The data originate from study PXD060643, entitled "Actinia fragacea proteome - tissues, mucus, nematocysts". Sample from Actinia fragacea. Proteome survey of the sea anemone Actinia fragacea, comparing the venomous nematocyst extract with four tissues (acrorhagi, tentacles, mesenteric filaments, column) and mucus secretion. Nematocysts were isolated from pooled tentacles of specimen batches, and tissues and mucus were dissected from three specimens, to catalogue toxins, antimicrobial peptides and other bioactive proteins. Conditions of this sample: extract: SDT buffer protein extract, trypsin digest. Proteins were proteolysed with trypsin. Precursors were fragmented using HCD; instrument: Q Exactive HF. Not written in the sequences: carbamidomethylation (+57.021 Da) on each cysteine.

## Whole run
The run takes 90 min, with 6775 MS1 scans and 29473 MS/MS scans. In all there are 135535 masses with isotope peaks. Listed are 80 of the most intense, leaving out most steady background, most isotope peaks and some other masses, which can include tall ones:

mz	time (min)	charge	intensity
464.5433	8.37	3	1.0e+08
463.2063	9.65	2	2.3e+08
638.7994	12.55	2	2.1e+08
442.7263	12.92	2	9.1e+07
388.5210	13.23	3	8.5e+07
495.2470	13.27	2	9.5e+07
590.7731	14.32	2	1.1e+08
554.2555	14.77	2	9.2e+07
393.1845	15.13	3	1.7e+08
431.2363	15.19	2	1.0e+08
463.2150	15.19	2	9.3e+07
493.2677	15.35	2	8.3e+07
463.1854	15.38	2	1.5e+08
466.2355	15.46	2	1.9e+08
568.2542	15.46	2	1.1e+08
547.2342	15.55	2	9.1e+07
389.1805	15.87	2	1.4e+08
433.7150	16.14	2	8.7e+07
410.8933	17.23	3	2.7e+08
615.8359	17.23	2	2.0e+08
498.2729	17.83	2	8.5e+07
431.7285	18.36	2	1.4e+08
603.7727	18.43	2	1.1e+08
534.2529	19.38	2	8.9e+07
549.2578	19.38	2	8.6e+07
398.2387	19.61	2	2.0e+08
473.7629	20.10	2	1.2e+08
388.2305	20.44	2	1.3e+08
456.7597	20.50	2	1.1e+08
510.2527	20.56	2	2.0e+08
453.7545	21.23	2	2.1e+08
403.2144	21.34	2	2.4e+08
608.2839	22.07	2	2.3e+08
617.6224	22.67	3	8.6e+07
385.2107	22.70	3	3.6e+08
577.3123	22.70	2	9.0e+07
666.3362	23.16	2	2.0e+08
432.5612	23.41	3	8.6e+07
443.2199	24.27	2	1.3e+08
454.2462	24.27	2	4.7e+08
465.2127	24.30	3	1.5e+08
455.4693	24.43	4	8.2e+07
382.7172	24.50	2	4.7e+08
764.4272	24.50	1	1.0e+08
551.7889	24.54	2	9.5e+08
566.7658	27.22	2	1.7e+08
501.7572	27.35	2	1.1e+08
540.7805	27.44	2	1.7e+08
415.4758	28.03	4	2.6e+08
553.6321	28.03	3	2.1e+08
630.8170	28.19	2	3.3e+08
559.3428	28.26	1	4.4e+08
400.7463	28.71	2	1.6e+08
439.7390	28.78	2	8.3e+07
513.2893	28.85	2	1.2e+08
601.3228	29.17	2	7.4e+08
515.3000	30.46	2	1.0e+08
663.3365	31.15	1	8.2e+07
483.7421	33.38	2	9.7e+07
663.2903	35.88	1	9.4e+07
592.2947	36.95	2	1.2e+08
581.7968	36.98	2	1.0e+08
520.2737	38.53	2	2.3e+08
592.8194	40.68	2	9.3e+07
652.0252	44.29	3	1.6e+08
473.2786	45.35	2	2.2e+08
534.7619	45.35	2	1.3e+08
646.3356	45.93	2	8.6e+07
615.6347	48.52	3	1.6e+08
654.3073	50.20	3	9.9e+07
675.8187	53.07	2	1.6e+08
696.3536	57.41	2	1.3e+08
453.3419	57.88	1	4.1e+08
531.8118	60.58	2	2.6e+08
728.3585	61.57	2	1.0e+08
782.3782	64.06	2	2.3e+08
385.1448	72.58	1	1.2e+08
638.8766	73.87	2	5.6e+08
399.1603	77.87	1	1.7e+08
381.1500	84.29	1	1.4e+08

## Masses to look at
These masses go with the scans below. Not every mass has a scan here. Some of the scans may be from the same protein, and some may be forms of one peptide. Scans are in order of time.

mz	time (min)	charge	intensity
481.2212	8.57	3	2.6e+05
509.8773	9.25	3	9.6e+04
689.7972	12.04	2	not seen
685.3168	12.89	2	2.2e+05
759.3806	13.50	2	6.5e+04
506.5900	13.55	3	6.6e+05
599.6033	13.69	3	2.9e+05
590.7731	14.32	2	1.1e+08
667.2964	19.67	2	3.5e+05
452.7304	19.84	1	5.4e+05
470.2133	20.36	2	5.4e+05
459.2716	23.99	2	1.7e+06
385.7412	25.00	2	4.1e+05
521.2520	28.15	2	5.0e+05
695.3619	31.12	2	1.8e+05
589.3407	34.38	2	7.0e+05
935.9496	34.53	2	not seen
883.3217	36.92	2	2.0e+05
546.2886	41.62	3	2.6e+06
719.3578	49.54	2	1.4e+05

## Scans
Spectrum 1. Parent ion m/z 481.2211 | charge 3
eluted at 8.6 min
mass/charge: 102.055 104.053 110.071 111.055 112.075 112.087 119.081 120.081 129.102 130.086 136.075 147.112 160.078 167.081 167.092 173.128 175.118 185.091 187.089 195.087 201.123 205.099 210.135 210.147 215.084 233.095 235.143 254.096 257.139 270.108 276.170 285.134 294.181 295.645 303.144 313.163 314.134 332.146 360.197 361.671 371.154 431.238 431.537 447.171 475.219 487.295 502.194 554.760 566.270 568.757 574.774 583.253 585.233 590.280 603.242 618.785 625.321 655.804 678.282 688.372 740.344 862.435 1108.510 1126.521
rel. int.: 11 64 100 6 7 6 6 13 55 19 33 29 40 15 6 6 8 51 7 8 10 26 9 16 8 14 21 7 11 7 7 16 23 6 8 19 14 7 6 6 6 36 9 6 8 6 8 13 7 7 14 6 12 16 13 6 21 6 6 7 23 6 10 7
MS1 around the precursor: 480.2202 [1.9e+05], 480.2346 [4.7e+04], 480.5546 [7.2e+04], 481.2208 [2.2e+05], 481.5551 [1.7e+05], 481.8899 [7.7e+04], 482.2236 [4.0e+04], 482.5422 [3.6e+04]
Best candidate: KCRPDCGHFHK
Probability correct: 25%
Other candidates: other (75%)
From: Protein-serine O-palmitoleoyltransferase porcupine (LOC116297591, A0A6P8I9B9, Actinia tenebrosa), if the peptide is right
Identified fragments:
H immonium 110.071
R-NH3 immonium 112.087
F immonium 120.081
y1-H2O 129.102
y1-NH3 130.086
y1 147.112
y5(2+) 313.163
y3 431.238
precursor-H2O(3+) 475.219
y9-NH3(2+) 568.757
y5 625.321

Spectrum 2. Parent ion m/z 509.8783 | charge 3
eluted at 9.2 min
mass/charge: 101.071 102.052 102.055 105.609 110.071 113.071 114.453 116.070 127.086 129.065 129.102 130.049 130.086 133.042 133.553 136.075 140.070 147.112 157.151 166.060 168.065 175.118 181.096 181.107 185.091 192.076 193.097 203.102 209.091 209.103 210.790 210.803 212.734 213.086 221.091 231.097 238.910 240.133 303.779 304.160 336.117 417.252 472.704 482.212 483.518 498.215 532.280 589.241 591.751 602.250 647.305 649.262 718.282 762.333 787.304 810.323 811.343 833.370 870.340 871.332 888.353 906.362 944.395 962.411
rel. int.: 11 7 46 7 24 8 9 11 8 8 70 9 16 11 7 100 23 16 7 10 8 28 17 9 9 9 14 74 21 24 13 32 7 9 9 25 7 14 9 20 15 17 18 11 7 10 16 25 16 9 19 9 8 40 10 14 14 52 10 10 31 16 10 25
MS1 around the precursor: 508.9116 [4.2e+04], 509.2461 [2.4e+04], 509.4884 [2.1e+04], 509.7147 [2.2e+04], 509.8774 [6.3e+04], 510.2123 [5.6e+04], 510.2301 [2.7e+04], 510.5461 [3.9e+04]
Best candidate: TEDGYEADDDKNR
Probability correct: 99%
From: Uncharacterized protein LOC116290008 (LOC116290008, A0A6P8H8T6, Actinia tenebrosa)
Identified fragments:
E immonium 102.055
Y immonium 136.075
y1 175.118
a2 203.102
b2-H2O 213.086
b2 231.097
internal DGY 336.117
y3 417.252
y8-H2O(2+) 472.704
y4 532.280
y10(2+) 591.751
y5 647.305
y11(2+) 649.262
y6 762.333
y7 833.370
y8-H2O 944.395
y8 962.411

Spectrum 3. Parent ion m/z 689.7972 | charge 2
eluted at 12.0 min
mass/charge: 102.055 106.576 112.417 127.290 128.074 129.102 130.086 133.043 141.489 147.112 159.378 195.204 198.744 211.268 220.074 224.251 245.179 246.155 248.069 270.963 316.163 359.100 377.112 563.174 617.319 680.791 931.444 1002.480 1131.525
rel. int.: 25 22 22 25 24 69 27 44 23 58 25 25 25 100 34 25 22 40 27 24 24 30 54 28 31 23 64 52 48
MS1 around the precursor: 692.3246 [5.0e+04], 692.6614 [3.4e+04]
Best candidate: CSEADQANEVQK
Probability correct: 99%
From: Uncharacterized protein LOC116303283 isoform X1 (LOC116303283, A0A6P8IP50, Actinia tenebrosa)
Identified fragments:
E immonium 102.055
y1-H2O 129.102
y1-NH3 130.086
a1 133.043
y1 147.112
a2 220.074
b2 248.069
b3-H2O 359.100
b3 377.112
b5 563.174
y5 617.319
precursor-H2O(2+) 680.791
y8 931.444
y9 1002.480
y10 1131.525

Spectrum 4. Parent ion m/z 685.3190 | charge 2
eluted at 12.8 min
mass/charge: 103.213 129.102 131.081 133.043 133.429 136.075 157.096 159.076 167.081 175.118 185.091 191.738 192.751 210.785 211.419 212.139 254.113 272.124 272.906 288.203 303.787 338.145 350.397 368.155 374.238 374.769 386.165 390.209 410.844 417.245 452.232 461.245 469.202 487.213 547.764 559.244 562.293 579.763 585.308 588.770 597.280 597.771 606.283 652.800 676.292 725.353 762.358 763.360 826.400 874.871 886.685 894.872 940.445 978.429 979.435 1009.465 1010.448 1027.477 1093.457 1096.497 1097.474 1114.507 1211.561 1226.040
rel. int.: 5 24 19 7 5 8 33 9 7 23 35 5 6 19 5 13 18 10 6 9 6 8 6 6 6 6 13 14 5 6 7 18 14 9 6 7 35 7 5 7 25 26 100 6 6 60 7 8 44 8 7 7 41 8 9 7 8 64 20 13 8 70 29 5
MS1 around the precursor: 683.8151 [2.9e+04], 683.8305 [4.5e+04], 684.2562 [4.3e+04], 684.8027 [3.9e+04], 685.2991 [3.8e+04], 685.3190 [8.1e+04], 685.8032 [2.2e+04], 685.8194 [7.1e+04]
Best candidate: SAPSSNTYTASQR
Probability correct: 99%
From: Uncharacterized protein LOC116303434 isoform X1 (LOC116303434, A0A6P8IP60, Actinia tenebrosa)
Identified fragments:
a2 131.081
Y immonium 136.075
internal PS-CO 157.096
b2 159.076
internal PS-H2O 167.081
y1 175.118
internal PS 185.091
internal PSS-H2O 254.113
internal PSS 272.124
internal PSSN 386.165
y3 390.209
y4 461.245
internal PSSNT 487.213
y5 562.293
y11-H2O(2+) 597.280
y11-NH3(2+) 597.771
y11(2+) 606.283
y6 725.353
y7 826.400
y8 940.445
y9-H2O 1009.465
y9-NH3 1010.448
y9 1027.477
y10-H2O 1096.497
y10-NH3 1097.474
y10 1114.507
y11 1211.561

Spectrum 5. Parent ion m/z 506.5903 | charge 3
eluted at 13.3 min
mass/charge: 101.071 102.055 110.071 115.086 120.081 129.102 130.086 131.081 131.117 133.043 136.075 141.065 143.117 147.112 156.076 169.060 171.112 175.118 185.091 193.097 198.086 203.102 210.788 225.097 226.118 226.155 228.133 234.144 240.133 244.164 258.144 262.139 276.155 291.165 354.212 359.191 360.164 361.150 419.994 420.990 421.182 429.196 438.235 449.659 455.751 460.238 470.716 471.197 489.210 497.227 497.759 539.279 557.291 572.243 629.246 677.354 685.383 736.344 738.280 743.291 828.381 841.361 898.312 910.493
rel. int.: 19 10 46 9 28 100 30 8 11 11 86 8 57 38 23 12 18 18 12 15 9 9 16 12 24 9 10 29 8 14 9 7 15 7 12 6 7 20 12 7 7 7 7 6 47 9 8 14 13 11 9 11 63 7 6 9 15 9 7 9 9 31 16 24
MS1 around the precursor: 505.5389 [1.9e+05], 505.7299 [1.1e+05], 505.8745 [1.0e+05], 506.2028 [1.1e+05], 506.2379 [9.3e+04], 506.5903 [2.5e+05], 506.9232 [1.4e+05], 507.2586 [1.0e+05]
Best candidate: QGGYTTPQKPPESK
Probability correct: 90%
From: Uncharacterized protein LOC116290008 (LOC116290008, A0A6P8H8T6, Actinia tenebrosa)
Identified fragments:
a1 101.071
E immonium 102.055
y1-H2O 129.102
y1-NH3 130.086
Y immonium 136.075
y1 147.112
b2-NH3 169.060
b3-H2O 225.097
y2 234.144
internal PQK 354.212
y8(2+) 455.751
y4 460.238
b5-H2O 489.210
y9-NH3(2+) 497.759
y5-H2O 539.279
y5 557.291
internal PQKPPE 677.354
y6 685.383
y8 910.493

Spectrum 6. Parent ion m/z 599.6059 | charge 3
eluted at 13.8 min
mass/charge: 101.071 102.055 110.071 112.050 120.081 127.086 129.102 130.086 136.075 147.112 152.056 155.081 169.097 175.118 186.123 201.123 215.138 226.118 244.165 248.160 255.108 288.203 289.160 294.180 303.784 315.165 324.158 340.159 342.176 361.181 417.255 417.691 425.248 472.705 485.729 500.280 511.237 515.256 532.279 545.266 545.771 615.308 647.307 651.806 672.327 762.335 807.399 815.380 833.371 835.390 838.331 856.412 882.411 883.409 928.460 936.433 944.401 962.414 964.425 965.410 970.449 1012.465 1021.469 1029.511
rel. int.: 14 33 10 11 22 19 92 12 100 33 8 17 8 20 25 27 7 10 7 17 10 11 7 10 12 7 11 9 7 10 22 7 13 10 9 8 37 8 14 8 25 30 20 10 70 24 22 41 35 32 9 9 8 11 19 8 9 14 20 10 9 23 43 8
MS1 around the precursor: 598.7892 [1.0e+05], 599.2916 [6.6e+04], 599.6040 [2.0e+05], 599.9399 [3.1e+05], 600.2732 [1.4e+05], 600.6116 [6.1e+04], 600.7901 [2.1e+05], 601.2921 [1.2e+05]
Against scan 2, this peptide measures about 269.18 Da heavier. Shared peaks include that scan's y1, y3, y4, y5, y6, y7 and y8. Moved by the same mass: scan 2's b2 to 500.280 (b4 here).
Best candidate: RITEDGYEADDDKNR
Probability correct: 99%
From: Uncharacterized protein LOC116290008 (LOC116290008, A0A6P8H8T6, Actinia tenebrosa)
Identified fragments:
E immonium 102.055
b2-NH3(2+) 127.086
Y immonium 136.075
y1 175.118
b3(2+) 186.123
internal IT 215.138
y2 289.160
y5(2+) 324.158
y3 417.255
y8-H2O(2+) 472.705
b4 500.280
y4-NH3 515.256
y4 532.279
b5 615.308
y5 647.307
b6 672.327
y6 762.335
a7 807.399
y7 833.371
b7 835.390
a8 936.433
y8-H2O 944.401
y8 962.414
b8 964.425

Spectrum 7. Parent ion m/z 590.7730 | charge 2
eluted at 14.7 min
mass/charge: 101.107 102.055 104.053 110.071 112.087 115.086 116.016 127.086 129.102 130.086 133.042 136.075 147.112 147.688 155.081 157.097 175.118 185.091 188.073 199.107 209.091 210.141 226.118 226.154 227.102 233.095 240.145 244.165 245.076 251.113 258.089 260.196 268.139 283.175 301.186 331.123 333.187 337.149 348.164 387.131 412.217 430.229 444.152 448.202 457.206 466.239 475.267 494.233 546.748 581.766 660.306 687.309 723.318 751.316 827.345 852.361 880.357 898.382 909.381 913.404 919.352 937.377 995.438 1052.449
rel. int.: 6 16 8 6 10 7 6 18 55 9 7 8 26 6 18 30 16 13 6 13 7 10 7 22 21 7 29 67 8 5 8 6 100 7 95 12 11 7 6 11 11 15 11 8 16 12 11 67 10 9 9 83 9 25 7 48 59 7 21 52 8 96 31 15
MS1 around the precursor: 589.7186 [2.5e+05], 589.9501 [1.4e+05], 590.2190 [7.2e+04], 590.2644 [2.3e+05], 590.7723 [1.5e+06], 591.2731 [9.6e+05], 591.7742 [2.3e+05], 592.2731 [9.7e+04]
Best candidate: SPPAYESDTGR with an M+1 precursor
Probability correct: 70%
Other candidates: other (30%)
From: Uncharacterized protein LOC116290008 (LOC116290008, A0A6P8H8T6, Actinia tenebrosa), if the peptide is right
Identified fragments:
E immonium 102.055
R-NH3 immonium 112.087
Y immonium 136.075
a2 157.097
y1 175.118
b2 185.091
y3 333.187
y10(2+) 546.748
y7 827.345
y8 898.382
y9 995.438

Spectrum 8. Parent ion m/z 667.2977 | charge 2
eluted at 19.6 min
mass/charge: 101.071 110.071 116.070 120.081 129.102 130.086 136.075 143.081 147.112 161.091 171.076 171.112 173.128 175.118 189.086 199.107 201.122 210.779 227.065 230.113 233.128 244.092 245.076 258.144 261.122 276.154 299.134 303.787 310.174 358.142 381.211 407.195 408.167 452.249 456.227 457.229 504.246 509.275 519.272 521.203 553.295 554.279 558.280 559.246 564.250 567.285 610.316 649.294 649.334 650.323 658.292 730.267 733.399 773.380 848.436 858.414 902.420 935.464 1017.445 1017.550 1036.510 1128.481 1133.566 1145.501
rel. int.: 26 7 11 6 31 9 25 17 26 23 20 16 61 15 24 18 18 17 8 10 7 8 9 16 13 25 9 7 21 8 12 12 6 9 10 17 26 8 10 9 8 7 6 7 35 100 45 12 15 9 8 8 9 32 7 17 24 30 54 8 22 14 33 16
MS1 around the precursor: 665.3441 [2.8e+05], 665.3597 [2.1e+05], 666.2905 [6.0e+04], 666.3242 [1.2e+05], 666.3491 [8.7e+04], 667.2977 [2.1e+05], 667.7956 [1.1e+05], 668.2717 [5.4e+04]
Best candidate: STQDEYGTAAYK
Probability correct: 99%
From: Gelsolin-like protein 1 (LOC116300249, A0A6P8I8P5, Actinia tenebrosa)
Identified fragments:
Q immonium 101.071
y1-H2O 129.102
y1-NH3 130.086
Y immonium 136.075
y1 147.112
a2 161.091
b2-H2O 171.076
b2 189.086
internal GTA 230.113
b3-H2O 299.134
y2 310.174
y3 381.211
y4 452.249
y5 553.295
y10-H2O(2+) 564.250
y6 610.316
precursor-H2O(2+) 658.292
y7 773.380
y8 902.420
y9 1017.445
y10-NH3 1128.481
y10 1145.501

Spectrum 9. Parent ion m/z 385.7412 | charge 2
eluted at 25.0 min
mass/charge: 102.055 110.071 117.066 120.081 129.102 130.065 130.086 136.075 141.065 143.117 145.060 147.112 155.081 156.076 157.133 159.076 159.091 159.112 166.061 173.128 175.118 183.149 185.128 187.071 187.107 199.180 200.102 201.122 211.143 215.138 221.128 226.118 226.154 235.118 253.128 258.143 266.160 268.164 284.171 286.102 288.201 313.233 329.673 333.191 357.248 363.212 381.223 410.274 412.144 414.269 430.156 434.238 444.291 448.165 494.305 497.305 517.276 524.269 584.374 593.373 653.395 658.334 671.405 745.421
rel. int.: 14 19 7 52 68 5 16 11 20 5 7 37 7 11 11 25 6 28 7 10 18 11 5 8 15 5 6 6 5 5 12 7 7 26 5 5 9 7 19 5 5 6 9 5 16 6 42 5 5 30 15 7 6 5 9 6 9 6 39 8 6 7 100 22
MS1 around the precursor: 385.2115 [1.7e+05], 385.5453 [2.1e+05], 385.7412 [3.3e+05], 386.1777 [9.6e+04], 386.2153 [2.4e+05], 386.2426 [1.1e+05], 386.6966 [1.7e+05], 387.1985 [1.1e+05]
Best candidate: VSGLGPIK
Probability correct: 99%
From: procollagen-proline 3-dioxygenase (LOC116308765, A0A6P8J5V7, Actinia tenebrosa)
Identified fragments:
y1-H2O 129.102
y1-NH3 130.086
y1 147.112
a2 159.112
b2 187.107
b3-H2O 226.118
internal SGL 258.143
internal LGP 268.164
y3 357.248
y4 414.269
y6 584.374
y7-H2O 653.395
y7 671.405

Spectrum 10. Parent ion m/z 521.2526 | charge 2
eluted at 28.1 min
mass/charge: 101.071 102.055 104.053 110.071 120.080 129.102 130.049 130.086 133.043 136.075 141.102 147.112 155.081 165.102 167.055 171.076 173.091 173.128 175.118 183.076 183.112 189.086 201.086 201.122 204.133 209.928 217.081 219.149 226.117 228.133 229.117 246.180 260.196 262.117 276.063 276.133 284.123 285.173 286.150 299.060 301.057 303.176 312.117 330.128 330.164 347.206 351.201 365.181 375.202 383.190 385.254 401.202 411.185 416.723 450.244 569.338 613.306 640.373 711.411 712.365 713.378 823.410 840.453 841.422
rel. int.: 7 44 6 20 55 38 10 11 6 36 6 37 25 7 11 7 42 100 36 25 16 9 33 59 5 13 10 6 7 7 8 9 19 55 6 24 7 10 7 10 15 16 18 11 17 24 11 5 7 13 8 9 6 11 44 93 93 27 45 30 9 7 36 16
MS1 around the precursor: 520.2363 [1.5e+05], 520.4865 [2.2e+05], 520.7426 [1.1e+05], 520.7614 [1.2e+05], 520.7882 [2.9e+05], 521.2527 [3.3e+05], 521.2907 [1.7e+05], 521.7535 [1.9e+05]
Best candidate: EAEVYFQR
Probability correct: 99%
From: Prefoldin subunit 5-like isoform X1 (LOC116289090, A0A6P8HGW3, Actinia tenebrosa)
Identified fragments:
Q immonium 101.071
a1 102.055
F immonium 120.080
Y immonium 136.075
a2 173.091
y1 175.118
b2-H2O 183.076
b2 201.086
y2-NH3 286.150
y2 303.176
b3-H2O 312.117
b3 330.128
b4-H2O 411.185
y3 450.244
y4 613.306
y6-H2O 823.410
y6 841.422

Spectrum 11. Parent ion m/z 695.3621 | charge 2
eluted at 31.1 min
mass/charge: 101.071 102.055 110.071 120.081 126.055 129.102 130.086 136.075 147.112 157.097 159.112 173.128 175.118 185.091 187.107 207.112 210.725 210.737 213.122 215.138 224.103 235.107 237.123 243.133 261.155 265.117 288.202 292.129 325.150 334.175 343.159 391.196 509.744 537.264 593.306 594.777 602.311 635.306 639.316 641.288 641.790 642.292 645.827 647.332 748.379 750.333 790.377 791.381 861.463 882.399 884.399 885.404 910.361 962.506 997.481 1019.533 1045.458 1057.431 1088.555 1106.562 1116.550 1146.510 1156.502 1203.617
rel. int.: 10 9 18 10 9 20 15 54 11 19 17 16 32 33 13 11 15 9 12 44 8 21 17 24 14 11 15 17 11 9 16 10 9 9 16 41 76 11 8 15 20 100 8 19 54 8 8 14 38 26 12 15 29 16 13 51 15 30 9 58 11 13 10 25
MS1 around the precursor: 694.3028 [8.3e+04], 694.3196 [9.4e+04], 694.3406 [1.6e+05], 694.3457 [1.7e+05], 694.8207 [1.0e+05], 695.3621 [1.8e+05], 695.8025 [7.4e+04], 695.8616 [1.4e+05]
Best candidate: VSPSGTITTEEIR
Probability correct: 99%
From: Uncharacterized protein LOC116290008 (LOC116290008, A0A6P8H8T6, Actinia tenebrosa)
Identified fragments:
E immonium 102.055
a2 159.112
y1 175.118
b2 187.107
y2 288.202
internal PSGT 343.159
y11-H2O(2+) 593.306
y11(2+) 602.311
y12(2+) 645.827
y5 647.332
y6 748.379
y7 861.463
y8 962.506
y9 1019.533
y10-H2O 1088.555
y10 1106.562
y11 1203.617

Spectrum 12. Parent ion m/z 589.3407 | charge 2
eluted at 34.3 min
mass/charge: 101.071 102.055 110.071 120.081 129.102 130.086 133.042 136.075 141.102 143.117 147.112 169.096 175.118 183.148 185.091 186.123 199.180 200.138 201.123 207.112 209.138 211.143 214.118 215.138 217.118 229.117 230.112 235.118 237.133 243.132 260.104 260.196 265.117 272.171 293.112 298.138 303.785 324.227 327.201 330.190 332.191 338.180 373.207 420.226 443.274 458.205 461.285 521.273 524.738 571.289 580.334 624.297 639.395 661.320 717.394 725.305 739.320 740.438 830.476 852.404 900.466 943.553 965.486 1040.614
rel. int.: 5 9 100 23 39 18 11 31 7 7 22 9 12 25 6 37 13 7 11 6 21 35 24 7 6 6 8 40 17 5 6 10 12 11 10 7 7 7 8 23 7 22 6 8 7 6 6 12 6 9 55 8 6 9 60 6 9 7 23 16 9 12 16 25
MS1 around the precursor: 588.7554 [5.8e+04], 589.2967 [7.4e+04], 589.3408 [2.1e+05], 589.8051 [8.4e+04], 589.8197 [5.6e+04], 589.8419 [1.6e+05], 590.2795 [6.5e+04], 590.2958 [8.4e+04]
Best candidate: HPLLPVTCIK
Probability correct: 99%
From: Gelsolin-like protein 1 (LOC116300249, A0A6P8I8P5, Actinia tenebrosa)
Identified fragments:
H immonium 110.071
y1-H2O 129.102
y1-NH3 130.086
C(cam) immonium 133.042
y1 147.112
internal PL-CO 183.148
internal VT 201.123
internal PL 211.143
b2 235.118
y2 260.196
internal PLL 324.227
b3-H2O 330.190
y3 420.226
b4-H2O 443.274
internal PVTC 458.205
b4 461.285
y4 521.273
internal PVTCI 571.289
precursor-H2O(2+) 580.334
b6-H2O 639.395
y6 717.394
b7-H2O 740.438
y7 830.476
b8-H2O 900.466
y8 943.553
y9 1040.614

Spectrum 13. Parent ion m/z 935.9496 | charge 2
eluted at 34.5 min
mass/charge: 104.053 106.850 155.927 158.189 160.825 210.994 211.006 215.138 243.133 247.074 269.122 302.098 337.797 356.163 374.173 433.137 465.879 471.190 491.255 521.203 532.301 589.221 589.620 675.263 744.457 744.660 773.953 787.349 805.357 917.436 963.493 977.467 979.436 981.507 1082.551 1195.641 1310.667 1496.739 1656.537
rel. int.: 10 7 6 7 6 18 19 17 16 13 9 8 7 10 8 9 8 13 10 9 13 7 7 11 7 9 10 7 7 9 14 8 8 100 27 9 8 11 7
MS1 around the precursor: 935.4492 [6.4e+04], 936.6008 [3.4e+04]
Best candidate: ELMDADLTPGSHAGQTVK with an M+1 precursor
Probability correct: 90%
From: Uncharacterized protein LOC116290008 (LOC116290008, A0A6P8H8T6, Actinia tenebrosa)
Identified fragments:
M immonium 104.053
a2 215.138
b2 243.133
internal MD 247.074
internal DAD 302.098
b3-H2O 356.163
b3 374.173
internal MDAD 433.137
b4-H2O 471.190
y10(2+) 491.255
y5 532.301
b6 675.263
y10-H2O 963.493
y10 981.507
y11 1082.551
y12 1195.641
y13 1310.667
y15 1496.739

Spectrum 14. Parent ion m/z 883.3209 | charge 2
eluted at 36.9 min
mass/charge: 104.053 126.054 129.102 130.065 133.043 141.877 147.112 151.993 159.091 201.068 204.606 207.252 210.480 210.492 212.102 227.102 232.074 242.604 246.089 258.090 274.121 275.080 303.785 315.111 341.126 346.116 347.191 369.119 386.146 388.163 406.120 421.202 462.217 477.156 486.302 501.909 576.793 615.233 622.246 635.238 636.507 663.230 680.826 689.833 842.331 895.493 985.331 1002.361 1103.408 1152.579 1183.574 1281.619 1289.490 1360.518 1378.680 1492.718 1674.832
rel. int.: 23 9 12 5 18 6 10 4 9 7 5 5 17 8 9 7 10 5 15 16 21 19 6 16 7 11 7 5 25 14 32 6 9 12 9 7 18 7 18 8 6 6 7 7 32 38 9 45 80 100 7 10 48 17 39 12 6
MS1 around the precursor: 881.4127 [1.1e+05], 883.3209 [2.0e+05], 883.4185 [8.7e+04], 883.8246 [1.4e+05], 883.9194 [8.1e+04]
Best candidate: MNCAWTCGYCDAEK
Probability correct: 99%
From: Chymotrypsin-like elastase family member 2A (LOC116308478, A0A6P8JAL1, Actinia tenebrosa)
Identified fragments:
M immonium 104.053
y1-H2O 129.102
C(cam) immonium 133.043
y1 147.112
W immonium 159.091
internal CA 232.074
b2 246.089
internal NC 275.080
internal NCA 346.116
y3 347.191
b3 406.120
y4 462.217
b4 477.156
y5 622.246
a5 635.238
b5 663.230
y7 842.331
y8-NH3 985.331
y8 1002.361
y9 1103.408
y10 1289.490
y11 1360.518

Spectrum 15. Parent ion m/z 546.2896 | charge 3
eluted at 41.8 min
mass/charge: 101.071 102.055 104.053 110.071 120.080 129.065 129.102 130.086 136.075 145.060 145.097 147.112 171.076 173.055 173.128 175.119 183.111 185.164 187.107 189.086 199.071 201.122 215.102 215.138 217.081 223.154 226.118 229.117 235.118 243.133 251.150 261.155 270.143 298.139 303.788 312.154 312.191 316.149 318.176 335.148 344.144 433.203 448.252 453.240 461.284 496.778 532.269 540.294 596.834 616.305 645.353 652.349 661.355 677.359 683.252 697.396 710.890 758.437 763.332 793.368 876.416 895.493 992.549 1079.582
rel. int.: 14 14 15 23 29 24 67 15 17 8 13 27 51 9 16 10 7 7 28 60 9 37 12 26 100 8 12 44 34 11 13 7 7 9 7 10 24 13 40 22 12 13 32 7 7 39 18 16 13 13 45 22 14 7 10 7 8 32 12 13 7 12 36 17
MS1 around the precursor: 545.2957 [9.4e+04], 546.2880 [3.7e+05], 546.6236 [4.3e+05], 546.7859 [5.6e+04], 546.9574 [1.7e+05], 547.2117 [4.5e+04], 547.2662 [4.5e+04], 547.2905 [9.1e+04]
Best candidate: ESVELYLNVSEKAR
Probability correct: 65%
Other candidates: other (35%)
From: procollagen-proline 3-dioxygenase (LOC116308765, A0A6P8J5V7, Actinia tenebrosa), if the peptide is right
Identified fragments:
a1 102.055
Y immonium 136.075
y1 175.119
a2 189.086
b2-H2O 199.071
b2 217.081
b3-H2O 298.139
b3 316.149
y9(2+) 540.294
y10(2+) 596.834
y11-H2O(2+) 652.349
y11(2+) 661.355
y12(2+) 710.890
y9 1079.582

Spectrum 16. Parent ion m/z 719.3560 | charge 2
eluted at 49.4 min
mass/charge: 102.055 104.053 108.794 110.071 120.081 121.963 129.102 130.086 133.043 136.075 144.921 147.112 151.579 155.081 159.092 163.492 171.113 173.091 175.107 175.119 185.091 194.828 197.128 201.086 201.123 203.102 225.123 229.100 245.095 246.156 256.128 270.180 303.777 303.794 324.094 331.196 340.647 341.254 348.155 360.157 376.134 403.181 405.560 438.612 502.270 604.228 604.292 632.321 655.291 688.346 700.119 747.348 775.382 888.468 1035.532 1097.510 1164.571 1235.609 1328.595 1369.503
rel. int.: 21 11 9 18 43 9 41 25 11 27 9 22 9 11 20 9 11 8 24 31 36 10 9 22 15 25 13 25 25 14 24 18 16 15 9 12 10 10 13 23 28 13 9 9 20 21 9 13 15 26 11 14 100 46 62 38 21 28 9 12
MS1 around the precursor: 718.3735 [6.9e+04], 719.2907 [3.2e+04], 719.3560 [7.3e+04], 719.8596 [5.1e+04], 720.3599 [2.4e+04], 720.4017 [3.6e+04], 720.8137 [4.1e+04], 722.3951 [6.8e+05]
Best candidate: TTAEFLSWQQAR
Probability correct: 99%
From: Uncharacterized protein LOC116303434 isoform X1 (LOC116303434, A0A6P8IP60, Actinia tenebrosa)
Identified fragments:
E immonium 102.055
F immonium 120.081
internal TA-H2O 155.081
W immonium 159.092
internal TA 173.091
a2 175.107
y1 175.119
b2-H2O 185.091
internal AE 201.086
internal LS 201.123
b2 203.102
y2 246.156
b3-H2O 256.128
internal AEF 348.155
b4 403.181
y4 502.270
y5 688.346
y6 775.382
y7 888.468
y8 1035.532
y9 1164.571
y10 1235.609

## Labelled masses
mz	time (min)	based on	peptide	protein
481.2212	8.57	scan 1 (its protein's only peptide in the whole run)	KCRPDCGHFHK (only a guess)	Protein-serine O-palmitoleoyltransferase porcupine (A0A6P8I9B9), if the peptide is right (rests on one peptide)
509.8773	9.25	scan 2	TEDGYEADDDKNR	Uncharacterized protein LOC116290008 (A0A6P8H8T6)
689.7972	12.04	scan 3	CSEADQANEVQK	Uncharacterized protein LOC116303283 isoform X1 (A0A6P8IP50)
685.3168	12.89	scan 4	SAPSSNTYTASQR	Uncharacterized protein LOC116303434 isoform X1 (A0A6P8IP60)
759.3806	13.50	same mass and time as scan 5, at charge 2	QGGYTTPQKPPESK	Uncharacterized protein LOC116290008 (A0A6P8H8T6)
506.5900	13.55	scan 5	QGGYTTPQKPPESK	Uncharacterized protein LOC116290008 (A0A6P8H8T6)
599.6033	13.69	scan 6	RITEDGYEADDDKNR	Uncharacterized protein LOC116290008 (A0A6P8H8T6)
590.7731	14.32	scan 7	SPPAYESDTGR with an M+1 precursor (uncertain)	Uncharacterized protein LOC116290008 (A0A6P8H8T6), if the peptide is right
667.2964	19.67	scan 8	STQDEYGTAAYK	Gelsolin-like protein 1 (A0A6P8I8P5)
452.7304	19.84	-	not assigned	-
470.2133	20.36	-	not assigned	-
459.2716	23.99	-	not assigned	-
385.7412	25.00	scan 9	VSGLGPIK	procollagen-proline 3-dioxygenase (A0A6P8J5V7)
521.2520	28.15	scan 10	EAEVYFQR	Prefoldin subunit 5-like isoform X1 (A0A6P8HGW3)
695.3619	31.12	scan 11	VSPSGTITTEEIR	Uncharacterized protein LOC116290008 (A0A6P8H8T6)
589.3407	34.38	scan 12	HPLLPVTCIK	Gelsolin-like protein 1 (A0A6P8I8P5)
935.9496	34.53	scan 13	ELMDADLTPGSHAGQTVK with an M+1 precursor	Uncharacterized protein LOC116290008 (A0A6P8H8T6)
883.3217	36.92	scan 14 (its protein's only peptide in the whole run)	MNCAWTCGYCDAEK	Chymotrypsin-like elastase family member 2A (A0A6P8JAL1) (rests on one peptide)
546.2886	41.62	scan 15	ESVELYLNVSEKAR (uncertain)	procollagen-proline 3-dioxygenase (A0A6P8J5V7), if the peptide is right
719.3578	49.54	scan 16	TTAEFLSWQQAR	Uncharacterized protein LOC116303434 isoform X1 (A0A6P8IP60)

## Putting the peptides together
- Scans 2, 5, 6, 11 and 13: 5 peptides of Uncharacterized protein LOC116290008 (LOC116290008, A0A6P8H8T6, Actinia tenebrosa). These scans cover residues 21-38, 608-621, 661-673 and 1681-1695 of its 1753 residues. Scan 7 may belong here too.
- Scans 4 and 16: 2 peptides of Uncharacterized protein LOC116303434 isoform X1 (LOC116303434, A0A6P8IP60, Actinia tenebrosa). These scans cover residues 85-97 and 476-487 of its 720 residues.
- Scans 8 and 12: 2 peptides of Gelsolin-like protein 1 (LOC116300249, A0A6P8I8P5, Actinia tenebrosa). These scans cover residues 99-110 and 345-354 of its 366 residues.